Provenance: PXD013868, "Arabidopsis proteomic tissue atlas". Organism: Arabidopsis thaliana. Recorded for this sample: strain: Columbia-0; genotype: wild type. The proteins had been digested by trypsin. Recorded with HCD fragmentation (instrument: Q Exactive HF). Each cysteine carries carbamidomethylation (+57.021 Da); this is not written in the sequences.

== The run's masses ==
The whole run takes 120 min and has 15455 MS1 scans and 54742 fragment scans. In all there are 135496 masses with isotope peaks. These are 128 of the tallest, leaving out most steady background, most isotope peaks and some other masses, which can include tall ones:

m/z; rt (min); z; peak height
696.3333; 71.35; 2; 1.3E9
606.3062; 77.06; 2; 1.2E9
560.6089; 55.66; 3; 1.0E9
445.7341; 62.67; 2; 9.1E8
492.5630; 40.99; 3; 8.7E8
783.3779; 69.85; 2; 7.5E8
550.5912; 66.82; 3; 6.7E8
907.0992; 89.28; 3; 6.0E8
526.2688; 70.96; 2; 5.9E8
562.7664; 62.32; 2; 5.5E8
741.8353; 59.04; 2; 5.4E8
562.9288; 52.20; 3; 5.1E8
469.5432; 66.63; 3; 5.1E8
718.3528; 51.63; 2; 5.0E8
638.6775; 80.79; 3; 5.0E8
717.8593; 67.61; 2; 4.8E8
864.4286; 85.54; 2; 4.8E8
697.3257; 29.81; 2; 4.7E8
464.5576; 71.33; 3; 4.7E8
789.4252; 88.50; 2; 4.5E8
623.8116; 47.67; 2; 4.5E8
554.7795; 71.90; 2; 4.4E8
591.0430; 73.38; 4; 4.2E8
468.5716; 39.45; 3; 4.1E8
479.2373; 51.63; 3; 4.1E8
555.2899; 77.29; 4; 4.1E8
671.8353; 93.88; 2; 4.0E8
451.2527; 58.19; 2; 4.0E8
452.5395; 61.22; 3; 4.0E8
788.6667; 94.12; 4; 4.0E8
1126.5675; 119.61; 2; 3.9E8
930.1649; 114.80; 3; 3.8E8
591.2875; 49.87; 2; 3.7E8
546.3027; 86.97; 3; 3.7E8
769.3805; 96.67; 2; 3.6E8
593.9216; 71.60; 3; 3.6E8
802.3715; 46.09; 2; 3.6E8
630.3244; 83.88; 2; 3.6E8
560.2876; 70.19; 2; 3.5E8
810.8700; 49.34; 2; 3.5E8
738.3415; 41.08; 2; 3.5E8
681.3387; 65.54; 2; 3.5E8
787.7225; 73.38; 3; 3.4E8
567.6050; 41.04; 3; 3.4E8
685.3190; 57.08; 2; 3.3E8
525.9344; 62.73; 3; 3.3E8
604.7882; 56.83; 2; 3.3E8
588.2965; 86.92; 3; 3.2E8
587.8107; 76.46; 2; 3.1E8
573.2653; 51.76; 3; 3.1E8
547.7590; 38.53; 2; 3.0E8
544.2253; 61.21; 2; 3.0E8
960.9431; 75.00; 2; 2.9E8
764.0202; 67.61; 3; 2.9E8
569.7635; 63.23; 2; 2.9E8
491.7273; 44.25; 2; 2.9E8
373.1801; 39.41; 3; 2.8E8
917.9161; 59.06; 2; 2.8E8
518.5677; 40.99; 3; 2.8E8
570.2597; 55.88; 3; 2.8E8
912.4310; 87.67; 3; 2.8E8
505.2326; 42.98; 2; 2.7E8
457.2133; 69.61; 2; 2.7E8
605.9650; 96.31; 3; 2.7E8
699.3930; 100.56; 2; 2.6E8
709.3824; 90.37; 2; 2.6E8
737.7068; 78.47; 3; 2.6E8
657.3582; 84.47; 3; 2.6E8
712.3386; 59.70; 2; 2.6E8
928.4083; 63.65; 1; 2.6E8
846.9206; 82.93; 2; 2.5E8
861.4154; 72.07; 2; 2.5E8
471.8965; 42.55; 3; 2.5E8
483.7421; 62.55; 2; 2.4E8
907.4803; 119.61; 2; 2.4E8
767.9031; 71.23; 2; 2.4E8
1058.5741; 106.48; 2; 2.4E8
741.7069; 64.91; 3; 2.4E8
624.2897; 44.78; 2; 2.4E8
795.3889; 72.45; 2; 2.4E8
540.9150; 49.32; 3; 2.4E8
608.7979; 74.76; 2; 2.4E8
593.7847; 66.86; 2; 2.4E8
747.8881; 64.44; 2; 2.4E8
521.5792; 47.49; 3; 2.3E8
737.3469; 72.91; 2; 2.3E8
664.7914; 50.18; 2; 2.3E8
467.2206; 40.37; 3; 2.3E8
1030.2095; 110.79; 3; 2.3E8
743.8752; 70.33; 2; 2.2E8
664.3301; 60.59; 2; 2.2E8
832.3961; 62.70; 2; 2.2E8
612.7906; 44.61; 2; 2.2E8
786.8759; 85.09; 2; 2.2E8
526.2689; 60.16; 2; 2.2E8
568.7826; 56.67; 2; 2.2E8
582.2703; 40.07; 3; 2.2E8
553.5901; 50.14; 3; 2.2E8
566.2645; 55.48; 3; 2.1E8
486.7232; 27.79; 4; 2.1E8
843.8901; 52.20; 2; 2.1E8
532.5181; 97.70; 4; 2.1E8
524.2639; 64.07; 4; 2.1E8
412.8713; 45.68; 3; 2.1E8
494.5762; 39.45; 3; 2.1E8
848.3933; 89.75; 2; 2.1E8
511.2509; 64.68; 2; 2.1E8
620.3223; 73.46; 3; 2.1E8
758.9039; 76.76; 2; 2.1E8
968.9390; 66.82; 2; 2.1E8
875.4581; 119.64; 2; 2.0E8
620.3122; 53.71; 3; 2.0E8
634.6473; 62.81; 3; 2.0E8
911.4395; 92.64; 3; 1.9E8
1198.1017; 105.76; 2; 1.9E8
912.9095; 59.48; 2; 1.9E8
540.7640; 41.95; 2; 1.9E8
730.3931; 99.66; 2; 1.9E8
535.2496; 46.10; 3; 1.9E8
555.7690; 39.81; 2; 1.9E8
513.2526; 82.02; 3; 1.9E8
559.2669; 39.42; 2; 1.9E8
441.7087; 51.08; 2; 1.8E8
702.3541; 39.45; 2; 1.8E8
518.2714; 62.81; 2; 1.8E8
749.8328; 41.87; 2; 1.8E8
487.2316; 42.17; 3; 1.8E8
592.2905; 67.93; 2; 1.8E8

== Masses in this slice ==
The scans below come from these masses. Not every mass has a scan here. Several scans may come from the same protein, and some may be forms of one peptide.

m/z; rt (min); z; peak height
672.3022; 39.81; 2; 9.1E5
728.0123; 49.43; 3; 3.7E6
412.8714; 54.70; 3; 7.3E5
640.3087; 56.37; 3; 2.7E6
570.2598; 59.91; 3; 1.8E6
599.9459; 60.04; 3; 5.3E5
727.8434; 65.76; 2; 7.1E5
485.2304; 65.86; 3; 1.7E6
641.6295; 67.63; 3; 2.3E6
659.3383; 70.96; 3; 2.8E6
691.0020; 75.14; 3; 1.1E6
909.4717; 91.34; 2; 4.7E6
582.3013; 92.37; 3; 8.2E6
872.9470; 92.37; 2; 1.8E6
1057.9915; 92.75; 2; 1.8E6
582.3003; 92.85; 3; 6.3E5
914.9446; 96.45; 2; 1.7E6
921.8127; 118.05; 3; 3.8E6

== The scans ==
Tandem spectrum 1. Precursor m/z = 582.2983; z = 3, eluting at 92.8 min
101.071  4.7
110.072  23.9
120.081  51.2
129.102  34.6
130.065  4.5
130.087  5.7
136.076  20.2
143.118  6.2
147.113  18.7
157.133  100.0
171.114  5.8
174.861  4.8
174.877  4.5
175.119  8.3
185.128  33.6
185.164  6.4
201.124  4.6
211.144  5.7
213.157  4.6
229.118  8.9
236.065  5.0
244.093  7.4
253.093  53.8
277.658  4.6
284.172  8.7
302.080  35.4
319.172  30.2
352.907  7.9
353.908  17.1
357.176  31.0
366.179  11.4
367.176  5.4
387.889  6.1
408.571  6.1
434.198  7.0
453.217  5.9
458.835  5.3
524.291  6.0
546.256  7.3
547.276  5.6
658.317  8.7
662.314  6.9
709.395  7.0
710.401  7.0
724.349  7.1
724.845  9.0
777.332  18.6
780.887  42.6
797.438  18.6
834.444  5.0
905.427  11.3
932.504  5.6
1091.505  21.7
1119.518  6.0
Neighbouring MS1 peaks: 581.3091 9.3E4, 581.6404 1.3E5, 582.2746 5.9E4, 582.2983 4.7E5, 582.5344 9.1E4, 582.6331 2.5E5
Plausible peptides: {"AILDQIWKDDLDSGR": "very strong"}
Identified fragments:
157.133 a2
780.887 y13 2+
185.128 b2
357.176 int LDQ
319.172 y3
1091.505 y9
777.332 y7
905.427 y8
724.845 y12 2+ isotope
658.317 y11-NH3 2+
175.119 y1
546.256 y9 2+
724.349 y12 2+
434.198 y4
662.314 y6
453.217 y8 2+
547.276 y5
101.071 imm(Q)

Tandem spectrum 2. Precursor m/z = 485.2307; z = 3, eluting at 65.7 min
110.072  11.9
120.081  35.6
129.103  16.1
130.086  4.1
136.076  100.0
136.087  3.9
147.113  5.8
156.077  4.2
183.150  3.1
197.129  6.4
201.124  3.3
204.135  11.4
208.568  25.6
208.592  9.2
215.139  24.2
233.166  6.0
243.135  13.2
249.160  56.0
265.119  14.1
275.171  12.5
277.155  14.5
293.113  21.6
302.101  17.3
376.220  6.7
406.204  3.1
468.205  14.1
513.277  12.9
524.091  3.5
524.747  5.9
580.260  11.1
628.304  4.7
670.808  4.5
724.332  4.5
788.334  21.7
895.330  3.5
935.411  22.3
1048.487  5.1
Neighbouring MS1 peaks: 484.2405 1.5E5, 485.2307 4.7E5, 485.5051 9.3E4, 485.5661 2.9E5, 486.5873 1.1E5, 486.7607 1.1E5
Plausible peptides: {"LYELFCDHTAGK": "very strong"}
Identified fragments:
136.076 imm(Y)
249.160 a2
120.081 imm(F)
215.139 int EL-CO
935.411 y8
788.334 y7
293.113 int YE
129.103 y1-H2O
277.155 b2
265.119 int YE-CO
468.205 y8 2+
243.135 int EL
513.277 y5
275.171 y3
110.072 imm(H)
204.135 y2
580.260 y10-H2O 2+
376.220 y4
524.747 y9 2+
147.113 y1
1048.487 y9
628.304 y6
670.808 y11 2+
130.086 y1-NH3

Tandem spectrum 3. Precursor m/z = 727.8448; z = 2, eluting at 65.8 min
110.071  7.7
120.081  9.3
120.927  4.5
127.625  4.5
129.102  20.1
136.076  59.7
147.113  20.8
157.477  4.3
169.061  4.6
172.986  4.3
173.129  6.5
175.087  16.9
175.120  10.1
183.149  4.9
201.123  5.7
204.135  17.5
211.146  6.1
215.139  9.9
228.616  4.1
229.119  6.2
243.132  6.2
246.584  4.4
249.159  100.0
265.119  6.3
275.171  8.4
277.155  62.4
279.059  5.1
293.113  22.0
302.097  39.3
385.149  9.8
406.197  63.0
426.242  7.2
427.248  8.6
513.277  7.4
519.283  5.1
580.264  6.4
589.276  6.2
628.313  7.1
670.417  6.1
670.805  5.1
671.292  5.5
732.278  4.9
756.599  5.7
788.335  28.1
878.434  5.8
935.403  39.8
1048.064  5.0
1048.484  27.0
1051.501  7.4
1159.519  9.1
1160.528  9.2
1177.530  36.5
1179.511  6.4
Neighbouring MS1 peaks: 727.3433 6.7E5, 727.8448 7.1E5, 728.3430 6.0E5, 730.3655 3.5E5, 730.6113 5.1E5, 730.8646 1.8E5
Plausible peptides: {"LYELFCDHTAGK with an M+1 precursor": "very strong"}
Identified fragments:
249.159 a2
406.197 b3
277.155 b2
136.076 imm(Y)
935.403 y8
1177.530 y10
788.335 y7
1048.484 y9
293.113 int YE
147.113 y1
129.102 y1-H2O
204.135 y2
215.139 int EL-CO
120.081 imm(F)
1160.528 y10-H2O isotope
1159.519 y10-H2O
275.171 y3
110.071 imm(H)
513.277 y5
628.313 y6
580.264 y10-H2O 2+
1179.511 b9
265.119 int YE-CO
243.132 int EL
589.276 y10 2+
519.283 b4
670.805 y11 2+

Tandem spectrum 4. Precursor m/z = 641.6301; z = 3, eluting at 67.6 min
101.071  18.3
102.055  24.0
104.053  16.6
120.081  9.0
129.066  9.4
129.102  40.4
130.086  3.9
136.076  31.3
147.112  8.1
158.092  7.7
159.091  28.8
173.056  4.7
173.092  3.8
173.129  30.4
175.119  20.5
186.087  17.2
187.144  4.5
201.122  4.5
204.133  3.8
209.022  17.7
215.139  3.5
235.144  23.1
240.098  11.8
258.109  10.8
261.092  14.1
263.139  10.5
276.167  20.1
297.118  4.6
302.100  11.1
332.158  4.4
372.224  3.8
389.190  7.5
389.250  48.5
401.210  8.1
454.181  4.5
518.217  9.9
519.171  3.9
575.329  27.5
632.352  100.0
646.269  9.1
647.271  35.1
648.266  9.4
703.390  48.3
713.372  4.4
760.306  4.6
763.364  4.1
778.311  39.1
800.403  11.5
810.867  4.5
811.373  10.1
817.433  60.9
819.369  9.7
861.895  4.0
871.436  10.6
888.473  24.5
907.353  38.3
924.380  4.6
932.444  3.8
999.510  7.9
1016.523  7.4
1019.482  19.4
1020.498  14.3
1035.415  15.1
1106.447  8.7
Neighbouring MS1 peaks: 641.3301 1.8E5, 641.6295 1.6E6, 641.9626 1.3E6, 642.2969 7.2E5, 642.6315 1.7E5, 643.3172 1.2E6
Plausible peptides: {"KMEEEMEQANAGWLTR": "very strong"}
Identified fragments:
632.352 y5
817.433 y7
389.250 y3
703.390 y6
778.311 b6
907.353 b7
647.271 b5
159.091 imm(W)
575.329 y4
888.473 y8
102.055 imm(E)
175.119 y1
276.167 y2
101.071 imm(Q)
186.087 int AN
104.053 imm(M)
1035.415 b8
261.092 int ME
240.098 int EQ-H2O
800.403 y7-NH3
258.109 int EQ
871.436 y8-NH3
129.066 int AG
646.269 b11 2+
1106.447 b9
999.510 y9-NH3
158.092 y1-NH3
389.190 b3
1016.523 y9
760.306 b6-H2O
187.144 int LT-CO
454.181 b7 2+
372.224 y3-NH3
215.139 int LT

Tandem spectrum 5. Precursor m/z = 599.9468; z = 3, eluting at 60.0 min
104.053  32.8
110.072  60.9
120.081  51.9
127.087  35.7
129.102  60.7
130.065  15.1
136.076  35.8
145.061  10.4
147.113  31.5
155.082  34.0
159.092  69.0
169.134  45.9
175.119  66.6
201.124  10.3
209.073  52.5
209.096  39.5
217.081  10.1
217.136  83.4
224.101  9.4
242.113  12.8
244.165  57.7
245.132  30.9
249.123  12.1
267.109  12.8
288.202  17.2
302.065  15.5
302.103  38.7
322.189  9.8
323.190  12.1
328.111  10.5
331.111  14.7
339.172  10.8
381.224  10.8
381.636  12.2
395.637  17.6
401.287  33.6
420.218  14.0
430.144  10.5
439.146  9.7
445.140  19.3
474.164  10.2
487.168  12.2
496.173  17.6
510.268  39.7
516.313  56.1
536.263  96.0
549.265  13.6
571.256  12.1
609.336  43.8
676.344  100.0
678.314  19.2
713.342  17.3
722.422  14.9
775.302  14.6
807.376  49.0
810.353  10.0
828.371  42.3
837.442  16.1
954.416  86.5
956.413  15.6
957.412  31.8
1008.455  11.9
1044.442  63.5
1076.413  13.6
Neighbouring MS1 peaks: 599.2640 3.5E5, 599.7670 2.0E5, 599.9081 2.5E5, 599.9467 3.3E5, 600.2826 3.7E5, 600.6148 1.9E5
Plausible peptides: {"KNNDMN(deam)GWDLVEHPK": "weak", "KN(deam)NDMNGWDLVEHPK": "very weak", "KNN(deam)DMNGWDLVEHPK": "very weak"}
Identified fragments, assuming the first:
159.092 imm(W)
110.072 imm(H)
129.102 y1-H2O
244.165 y2
609.336 y5
510.268 y4
104.053 imm(M)
147.113 y1
837.442 y7
722.422 y6
775.302 b7
1076.413 b9
381.224 y3
474.164 int N(deam)GWD

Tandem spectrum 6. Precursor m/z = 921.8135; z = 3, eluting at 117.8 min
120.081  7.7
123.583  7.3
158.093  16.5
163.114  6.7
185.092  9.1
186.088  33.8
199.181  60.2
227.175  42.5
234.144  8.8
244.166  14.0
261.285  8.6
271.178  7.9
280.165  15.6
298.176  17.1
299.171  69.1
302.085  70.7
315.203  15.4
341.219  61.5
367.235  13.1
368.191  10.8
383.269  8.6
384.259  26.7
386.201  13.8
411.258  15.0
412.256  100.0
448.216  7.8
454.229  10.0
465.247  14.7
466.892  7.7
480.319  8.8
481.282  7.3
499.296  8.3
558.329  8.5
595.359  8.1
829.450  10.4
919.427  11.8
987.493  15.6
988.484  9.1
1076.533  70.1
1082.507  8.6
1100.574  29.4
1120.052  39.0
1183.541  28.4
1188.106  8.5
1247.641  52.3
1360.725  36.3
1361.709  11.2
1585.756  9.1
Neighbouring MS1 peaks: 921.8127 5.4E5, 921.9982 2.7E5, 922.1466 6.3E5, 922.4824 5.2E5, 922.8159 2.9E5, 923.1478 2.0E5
Plausible peptides: {"ILNAISPGLGELTSTLTYFSGHQESK": "strong"}
Identified fragments:
412.256 b4
1076.533 y20 2+
299.171 int LNA
341.219 b3
199.181 a2
227.175 b2
1120.052 y21 2+
186.088 int NA
1183.541 y10
384.259 a4
298.176 int ISP
158.093 int NA-CO
280.165 int ISP-H2O
386.201 int NAIS
919.427 y8
454.229 int PGLGE
1585.756 y14
185.092 int SP
234.144 y2
1082.507 y9
120.081 imm(F)

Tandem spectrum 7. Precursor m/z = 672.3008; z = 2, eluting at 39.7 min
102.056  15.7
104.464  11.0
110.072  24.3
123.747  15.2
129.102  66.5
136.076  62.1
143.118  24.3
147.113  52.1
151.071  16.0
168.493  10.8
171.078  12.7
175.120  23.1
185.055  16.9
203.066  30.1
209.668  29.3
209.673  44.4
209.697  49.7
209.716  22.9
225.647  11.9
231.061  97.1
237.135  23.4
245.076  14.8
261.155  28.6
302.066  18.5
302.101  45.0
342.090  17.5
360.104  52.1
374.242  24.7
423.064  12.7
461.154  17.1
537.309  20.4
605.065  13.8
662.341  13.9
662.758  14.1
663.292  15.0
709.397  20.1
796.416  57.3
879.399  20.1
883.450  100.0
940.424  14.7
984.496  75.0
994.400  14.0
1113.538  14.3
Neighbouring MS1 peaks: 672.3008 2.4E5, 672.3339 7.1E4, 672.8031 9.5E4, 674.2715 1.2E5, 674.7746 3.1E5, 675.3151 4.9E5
Plausible peptides: {"DDETSSTAYLNK": "very strong"}
Identified fragments:
883.450 y8
231.061 b2
984.496 y9
129.102 y1-H2O
136.076 imm(Y)
796.416 y7
147.113 y1
360.104 b3
203.066 a2
261.155 y2
374.242 y3
537.309 y4
709.397 y6
342.090 b3-H2O
461.154 b4
102.056 imm(E)
663.292 parent-H2O 2+
245.076 int DE
1113.538 y10

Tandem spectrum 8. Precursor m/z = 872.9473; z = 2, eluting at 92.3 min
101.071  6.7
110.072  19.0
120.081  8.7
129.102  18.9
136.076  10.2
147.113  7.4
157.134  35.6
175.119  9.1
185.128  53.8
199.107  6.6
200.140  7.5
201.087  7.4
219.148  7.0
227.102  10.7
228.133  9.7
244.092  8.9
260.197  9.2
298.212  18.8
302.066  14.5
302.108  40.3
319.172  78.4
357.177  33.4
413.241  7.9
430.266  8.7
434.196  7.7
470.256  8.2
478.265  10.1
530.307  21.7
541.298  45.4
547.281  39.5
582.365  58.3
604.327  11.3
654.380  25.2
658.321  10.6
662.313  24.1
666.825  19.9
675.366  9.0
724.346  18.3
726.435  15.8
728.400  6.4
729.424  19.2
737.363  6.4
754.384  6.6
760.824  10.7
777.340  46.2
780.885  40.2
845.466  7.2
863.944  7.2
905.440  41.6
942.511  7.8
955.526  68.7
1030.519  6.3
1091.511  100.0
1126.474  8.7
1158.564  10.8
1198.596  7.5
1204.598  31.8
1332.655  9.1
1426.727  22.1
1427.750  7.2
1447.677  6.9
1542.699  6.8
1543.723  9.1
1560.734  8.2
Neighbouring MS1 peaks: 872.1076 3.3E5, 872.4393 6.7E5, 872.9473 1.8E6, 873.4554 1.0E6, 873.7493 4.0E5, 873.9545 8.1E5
The same neutral mass as scan 1, at another charge and at about the same time. Shared peaks include that scan's y4, y5, y6, y7, y8, y9, y12 2+ and y13 2+.
Plausible peptides: {"AILDQIWKDDLDSGR": "very strong"}
Identified fragments:
1091.511 y9
319.172 y3
185.128 b2
777.340 y7
541.298 b5
905.440 y8
780.885 y13 2+
547.281 y5
157.134 a2
357.177 int LDQ
1204.598 y10
654.380 b6
662.313 y6
1426.727 b12
666.825 y11 2+
298.212 b3
724.346 y12 2+
658.321 y11-NH3 2+
1332.655 y11
1543.723 y13-NH3
175.119 y1
244.092 int DQ
413.241 b4
434.196 y4
1198.596 b10
863.944 parent-H2O 2+
1447.677 y12
101.071 imm(Q)

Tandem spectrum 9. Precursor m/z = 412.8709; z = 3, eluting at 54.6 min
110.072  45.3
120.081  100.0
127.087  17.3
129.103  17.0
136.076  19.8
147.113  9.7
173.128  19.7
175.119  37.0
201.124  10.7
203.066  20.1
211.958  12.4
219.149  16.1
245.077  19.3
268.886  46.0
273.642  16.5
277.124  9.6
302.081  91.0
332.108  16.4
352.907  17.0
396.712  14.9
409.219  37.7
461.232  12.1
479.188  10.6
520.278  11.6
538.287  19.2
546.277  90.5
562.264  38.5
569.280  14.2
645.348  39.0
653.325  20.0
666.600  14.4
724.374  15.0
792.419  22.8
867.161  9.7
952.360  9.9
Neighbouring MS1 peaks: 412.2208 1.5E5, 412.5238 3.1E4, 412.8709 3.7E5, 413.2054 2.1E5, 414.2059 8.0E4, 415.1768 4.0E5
Plausible peptides: {"LSDEFVHYAR": "very strong"}
Identified fragments:
120.081 imm(F)
546.277 y4
110.072 imm(H)
645.348 y5
562.264 y9 2+
409.219 y3
175.119 y1
792.419 y6
203.066 int SD
136.076 imm(Y)
173.128 a2
245.077 int DE
273.642 y4 2+
332.108 int SDE
396.712 y6 2+
461.232 y7 2+
201.124 b2

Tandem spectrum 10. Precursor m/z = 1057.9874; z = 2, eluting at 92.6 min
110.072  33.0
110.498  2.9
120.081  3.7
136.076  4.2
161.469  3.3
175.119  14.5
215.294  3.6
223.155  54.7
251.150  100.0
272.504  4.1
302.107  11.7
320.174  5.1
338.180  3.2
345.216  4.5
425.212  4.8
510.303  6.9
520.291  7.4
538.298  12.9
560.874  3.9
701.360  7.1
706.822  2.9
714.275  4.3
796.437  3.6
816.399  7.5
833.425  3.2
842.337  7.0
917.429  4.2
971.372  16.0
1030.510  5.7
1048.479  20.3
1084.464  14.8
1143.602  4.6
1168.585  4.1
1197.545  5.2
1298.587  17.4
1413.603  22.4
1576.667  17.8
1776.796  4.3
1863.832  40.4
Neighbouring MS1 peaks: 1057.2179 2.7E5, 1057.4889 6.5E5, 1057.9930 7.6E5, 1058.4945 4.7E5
Plausible peptides: no reliable match

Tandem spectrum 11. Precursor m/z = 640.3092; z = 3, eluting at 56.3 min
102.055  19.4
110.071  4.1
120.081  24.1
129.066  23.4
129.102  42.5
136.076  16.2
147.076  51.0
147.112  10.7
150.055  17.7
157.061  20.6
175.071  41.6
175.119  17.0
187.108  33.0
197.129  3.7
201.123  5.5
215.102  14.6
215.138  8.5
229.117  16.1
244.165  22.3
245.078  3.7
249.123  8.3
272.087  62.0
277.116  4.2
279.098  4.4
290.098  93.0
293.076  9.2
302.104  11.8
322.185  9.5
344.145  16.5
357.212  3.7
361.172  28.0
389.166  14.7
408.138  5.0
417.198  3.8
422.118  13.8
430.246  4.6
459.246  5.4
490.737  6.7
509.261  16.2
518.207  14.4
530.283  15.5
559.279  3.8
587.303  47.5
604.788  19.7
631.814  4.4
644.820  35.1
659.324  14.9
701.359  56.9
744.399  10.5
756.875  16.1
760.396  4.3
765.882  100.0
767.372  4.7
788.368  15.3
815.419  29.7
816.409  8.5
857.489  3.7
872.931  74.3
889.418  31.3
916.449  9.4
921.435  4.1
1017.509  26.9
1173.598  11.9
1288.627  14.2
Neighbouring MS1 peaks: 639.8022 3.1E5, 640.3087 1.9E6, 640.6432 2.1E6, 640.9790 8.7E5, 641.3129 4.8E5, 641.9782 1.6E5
Plausible peptides: {"SSDVEIDGVKTEEAHFR": "very strong"}
Identified fragments:
765.882 y13 2+
290.098 b3
872.931 y15 2+
272.087 b3-H2O
701.359 y12 2+
147.076 a2
587.303 y10 2+
175.071 b2
644.820 y11 2+
187.108 int DV-CO
889.418 y7
815.419 y14 2+
361.172 a4
1017.509 y8
120.081 imm(F)
157.061 b2-H2O
102.055 imm(E)
175.119 y1
344.145 int DVE
509.261 y8 2+
756.875 y13-H2O 2+
229.117 int VE
530.283 y4
788.368 y6
659.324 y5
389.166 b4
215.102 int DV
518.207 b5
1288.627 y11
1173.598 y10
322.185 y2
916.449 y16 2+
201.123 int VE-CO
459.246 y3
110.071 imm(H)

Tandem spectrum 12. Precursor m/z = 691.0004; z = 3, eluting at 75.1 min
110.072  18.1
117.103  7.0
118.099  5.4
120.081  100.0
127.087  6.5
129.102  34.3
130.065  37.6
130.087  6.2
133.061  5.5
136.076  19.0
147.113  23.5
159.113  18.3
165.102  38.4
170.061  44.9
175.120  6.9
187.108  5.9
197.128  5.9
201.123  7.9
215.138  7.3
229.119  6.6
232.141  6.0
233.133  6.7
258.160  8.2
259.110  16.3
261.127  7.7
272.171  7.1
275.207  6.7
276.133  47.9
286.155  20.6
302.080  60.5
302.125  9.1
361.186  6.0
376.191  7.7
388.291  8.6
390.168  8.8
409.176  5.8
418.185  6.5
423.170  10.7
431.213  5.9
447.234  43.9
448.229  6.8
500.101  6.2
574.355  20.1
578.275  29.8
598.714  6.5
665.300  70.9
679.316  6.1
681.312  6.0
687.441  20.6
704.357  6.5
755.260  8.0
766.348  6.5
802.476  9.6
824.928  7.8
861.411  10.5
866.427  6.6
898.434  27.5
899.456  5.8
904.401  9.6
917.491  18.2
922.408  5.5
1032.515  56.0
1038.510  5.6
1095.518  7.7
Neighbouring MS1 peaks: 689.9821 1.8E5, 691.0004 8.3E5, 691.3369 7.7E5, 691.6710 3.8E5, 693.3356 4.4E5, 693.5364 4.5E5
Plausible peptides: {"FQM(ox)LETSSVDDDLADLKK": "very strong"}
Identified fragments:
120.081 imm(F)
665.300 b5
1032.515 y9
276.133 b2
129.102 y1-H2O
898.434 y16 2+
147.113 y1
687.441 y6
574.355 y5
159.113 int SV-CO
917.491 y8
259.110 b2-NH3
423.170 b3
802.476 y7
390.168 int M(ox)LE
388.291 y3
201.123 int DL-CO
824.928 y15 2+
261.127 int M(ox)L
275.207 y2
233.133 int M(ox)L-CO
229.119 int DL
766.348 b6
130.087 y1-NH3
431.213 int LETS
187.108 int SV
922.408 b8-H2O

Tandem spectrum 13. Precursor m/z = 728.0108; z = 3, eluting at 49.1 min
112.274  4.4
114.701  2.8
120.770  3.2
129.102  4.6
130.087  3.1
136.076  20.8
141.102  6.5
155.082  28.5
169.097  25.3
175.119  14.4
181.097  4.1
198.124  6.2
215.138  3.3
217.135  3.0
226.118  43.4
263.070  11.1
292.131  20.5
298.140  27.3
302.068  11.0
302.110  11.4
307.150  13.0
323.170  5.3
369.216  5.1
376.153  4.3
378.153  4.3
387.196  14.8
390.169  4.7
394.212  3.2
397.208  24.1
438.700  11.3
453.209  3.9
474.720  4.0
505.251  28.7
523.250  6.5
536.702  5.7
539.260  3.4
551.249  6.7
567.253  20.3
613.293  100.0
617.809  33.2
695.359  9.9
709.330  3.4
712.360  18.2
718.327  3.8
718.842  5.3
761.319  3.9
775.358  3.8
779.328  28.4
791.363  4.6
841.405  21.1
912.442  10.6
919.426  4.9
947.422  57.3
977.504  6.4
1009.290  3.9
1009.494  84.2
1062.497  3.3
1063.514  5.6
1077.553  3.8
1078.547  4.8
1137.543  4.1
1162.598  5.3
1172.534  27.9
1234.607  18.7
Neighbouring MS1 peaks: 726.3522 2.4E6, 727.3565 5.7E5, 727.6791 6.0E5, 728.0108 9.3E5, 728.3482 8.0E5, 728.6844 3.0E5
Plausible peptides: {"SIHDNPDPAPGAPAEVPEPDR with an M+1 precursor": "very strong"}
Identified fragments:
613.293 y5
1009.494 y9
947.422 b9
226.118 int APG
617.809 y12 2+
505.251 y9 2+
155.082 int PG
779.328 b7
1172.534 b12
298.140 int PAE
169.097 int PA
397.208 int PAEV
841.405 y7
567.253 b5
1234.607 y12
712.360 y6
387.196 y3
175.119 y1
307.150 y5 2+
438.700 b8 2+
912.442 y8
551.249 b11 2+
141.102 int PA-CO
523.250 int PGAPAE
1063.514 y10-NH3
323.170 int PAPG
919.426 a9
390.169 b7 2+
1137.543 y11
761.319 b7-H2O
453.209 b4
539.260 a5
394.212 int PAPGA

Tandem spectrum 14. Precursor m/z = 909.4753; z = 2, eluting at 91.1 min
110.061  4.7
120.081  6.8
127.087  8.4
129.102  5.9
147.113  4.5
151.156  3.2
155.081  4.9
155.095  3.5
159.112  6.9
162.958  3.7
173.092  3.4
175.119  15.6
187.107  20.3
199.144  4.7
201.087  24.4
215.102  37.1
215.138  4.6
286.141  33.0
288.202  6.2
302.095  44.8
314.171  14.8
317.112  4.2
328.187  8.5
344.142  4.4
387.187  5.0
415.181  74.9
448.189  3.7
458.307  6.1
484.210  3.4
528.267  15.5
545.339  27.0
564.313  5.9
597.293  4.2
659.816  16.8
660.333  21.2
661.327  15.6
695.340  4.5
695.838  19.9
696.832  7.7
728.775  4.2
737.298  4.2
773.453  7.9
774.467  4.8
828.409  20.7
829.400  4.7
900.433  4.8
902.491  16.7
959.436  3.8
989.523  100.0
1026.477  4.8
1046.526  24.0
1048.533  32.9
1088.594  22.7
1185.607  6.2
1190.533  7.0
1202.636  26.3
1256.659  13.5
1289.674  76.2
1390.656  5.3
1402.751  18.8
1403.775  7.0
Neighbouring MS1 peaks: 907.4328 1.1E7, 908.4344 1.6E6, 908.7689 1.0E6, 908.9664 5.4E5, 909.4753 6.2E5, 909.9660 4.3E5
Plausible peptides: {"DVAEISNVSELDSGLIR with an M+1 precursor": "very strong"}
Identified fragments:
989.523 y9
1289.674 y12
415.181 b4
215.102 b2
286.141 b3
545.339 y5
1202.636 y11
201.087 int AE
1088.594 y10
828.409 b8
187.107 a2
1402.751 y13
902.491 y8
175.119 y1
528.267 b5
314.171 int AEI
773.453 y7
1185.607 y11-NH3
288.202 y2
458.307 y4
387.187 a4
1026.477 b10-H2O
597.293 b6-H2O
173.092 int AE-CO

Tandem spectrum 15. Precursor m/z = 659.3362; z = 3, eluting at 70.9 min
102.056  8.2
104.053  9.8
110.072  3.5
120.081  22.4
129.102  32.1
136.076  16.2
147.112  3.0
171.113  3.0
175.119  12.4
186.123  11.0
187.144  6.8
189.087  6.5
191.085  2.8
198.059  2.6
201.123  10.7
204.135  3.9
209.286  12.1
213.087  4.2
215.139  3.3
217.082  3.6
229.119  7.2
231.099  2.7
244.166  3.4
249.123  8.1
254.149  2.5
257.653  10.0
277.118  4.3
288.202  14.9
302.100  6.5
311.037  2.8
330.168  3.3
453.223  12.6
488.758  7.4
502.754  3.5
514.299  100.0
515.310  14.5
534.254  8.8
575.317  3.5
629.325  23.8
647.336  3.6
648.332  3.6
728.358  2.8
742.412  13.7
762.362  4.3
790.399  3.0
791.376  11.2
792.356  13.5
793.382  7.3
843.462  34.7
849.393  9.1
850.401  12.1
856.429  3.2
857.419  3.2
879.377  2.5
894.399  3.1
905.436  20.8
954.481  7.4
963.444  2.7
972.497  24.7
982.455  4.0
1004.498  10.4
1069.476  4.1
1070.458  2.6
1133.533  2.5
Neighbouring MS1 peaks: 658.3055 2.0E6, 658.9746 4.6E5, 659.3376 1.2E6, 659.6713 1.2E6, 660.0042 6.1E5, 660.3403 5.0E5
Plausible peptides: {"IGKFESENVETLDPEIR": "very strong"}
Identified fragments:
514.299 y4
843.462 y7
972.497 y8
629.325 y5
120.081 imm(F)
905.436 b8
288.202 y2
742.412 y6
453.223 b8 2+
175.119 y1
186.123 int GK
201.123 int VE-CO
1004.498 b9
257.653 y4 2+
102.056 imm(E)
249.123 int FE-CO
954.481 y8-H2O
229.119 int VE
187.144 int TL-CO
189.087 int ES-CO
277.118 int FE
213.087 int DP
217.082 int ES
502.754 b9 2+
575.317 b5
215.139 int TL
330.168 int VET
171.113 b2
231.099 int ET
1133.533 b10

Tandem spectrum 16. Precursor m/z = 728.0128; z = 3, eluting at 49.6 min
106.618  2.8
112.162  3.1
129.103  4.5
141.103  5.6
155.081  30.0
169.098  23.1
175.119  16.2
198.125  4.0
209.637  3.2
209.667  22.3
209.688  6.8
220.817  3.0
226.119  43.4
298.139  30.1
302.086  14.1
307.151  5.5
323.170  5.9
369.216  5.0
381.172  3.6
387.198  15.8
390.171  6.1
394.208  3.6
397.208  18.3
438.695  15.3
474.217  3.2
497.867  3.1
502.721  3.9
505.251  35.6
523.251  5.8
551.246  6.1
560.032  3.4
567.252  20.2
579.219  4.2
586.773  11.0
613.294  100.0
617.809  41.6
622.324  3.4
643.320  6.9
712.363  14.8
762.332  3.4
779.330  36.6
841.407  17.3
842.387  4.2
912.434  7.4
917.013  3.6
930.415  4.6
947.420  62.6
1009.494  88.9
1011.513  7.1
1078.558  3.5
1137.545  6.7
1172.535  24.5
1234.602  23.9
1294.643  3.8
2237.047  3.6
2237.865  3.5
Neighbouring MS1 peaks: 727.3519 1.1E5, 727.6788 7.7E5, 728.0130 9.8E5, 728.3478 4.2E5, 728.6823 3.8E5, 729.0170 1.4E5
Plausible peptides: {"SIHDNPDPAPGAPAEVPEPDR with an M+1 precursor": "very strong"}
Identified fragments:
613.294 y5
1009.494 y9
947.420 b9
226.119 int APG
617.809 y12 2+
779.330 b7
505.251 y9 2+
298.139 int PAE
155.081 int PG
1172.535 b12
1234.602 y12
169.098 int PA
567.252 b5
397.208 int PAEV
841.407 y7
175.119 y1
387.198 y3
438.695 b8 2+
712.363 y6
586.773 b12 2+
912.434 y8
1137.545 y11
390.171 b7 2+
551.246 b11 2+
323.170 int PAPG
523.251 int PGAPAE
141.103 int PA-CO
307.151 y5 2+
394.208 int PAPGA
474.217 b9 2+

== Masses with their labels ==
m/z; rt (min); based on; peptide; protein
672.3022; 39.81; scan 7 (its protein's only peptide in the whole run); DDETSSTAYLNK; MBD9 (rests on one peptide)
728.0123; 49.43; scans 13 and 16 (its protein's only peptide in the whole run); SIHDNPDPAPGAPAEVPEPDR with an M+1 precursor; MBD9 (rests on one peptide)
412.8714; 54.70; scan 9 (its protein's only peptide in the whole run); LSDEFVHYAR; RPS4B (rests on one peptide)
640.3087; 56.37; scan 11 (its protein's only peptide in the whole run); SSDVEIDGVKTEEAHFR; hypothetical protein (A0A7G2EIV5) (rests on one peptide)
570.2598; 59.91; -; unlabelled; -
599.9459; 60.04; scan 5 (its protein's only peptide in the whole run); KNNDMN(deam)GWDLVEHPK (uncertain); DNA-directed RNA polymerase II protein (A0A178UT43) (rests on one peptide)
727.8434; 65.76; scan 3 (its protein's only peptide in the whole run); LYELFCDHTAGK with an M+1 precursor; DUF577 domain-containing protein (A0A1P8BD25) (rests on one peptide)
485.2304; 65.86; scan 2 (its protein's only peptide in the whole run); LYELFCDHTAGK; DUF577 domain-containing protein (A0A1P8BD25) (rests on one peptide)
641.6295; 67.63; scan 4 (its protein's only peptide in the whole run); KMEEEMEQANAGWLTR; PIRL9 (rests on one peptide)
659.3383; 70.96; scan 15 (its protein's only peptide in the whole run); IGKFESENVETLDPEIR; STR6 (rests on one peptide)
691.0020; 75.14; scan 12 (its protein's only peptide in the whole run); FQM(ox)LETSSVDDDLADLKK; VIPP1 (rests on one peptide)
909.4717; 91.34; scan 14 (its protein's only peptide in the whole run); DVAEISNVSELDSGLIR with an M+1 precursor; MBD9 (rests on one peptide)
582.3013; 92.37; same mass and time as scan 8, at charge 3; AILDQIWKDDLDSGR; TAF6
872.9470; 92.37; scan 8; AILDQIWKDDLDSGR; TAF6
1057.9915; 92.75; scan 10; unlabelled; -
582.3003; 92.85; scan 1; AILDQIWKDDLDSGR; TAF6
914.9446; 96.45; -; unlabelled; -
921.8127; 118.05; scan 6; ILNAISPGLGELTSTLTYFSGHQESK; GB210

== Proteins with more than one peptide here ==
- Scans 7, 13, 14 and 16: 3 peptides of Methyl-CpG-binding domain-containing protein 9 (MBD9, Q9SGH2). These scans cover residues 62-82, 1488-1499 and 1864-1880 of its 2176 residues.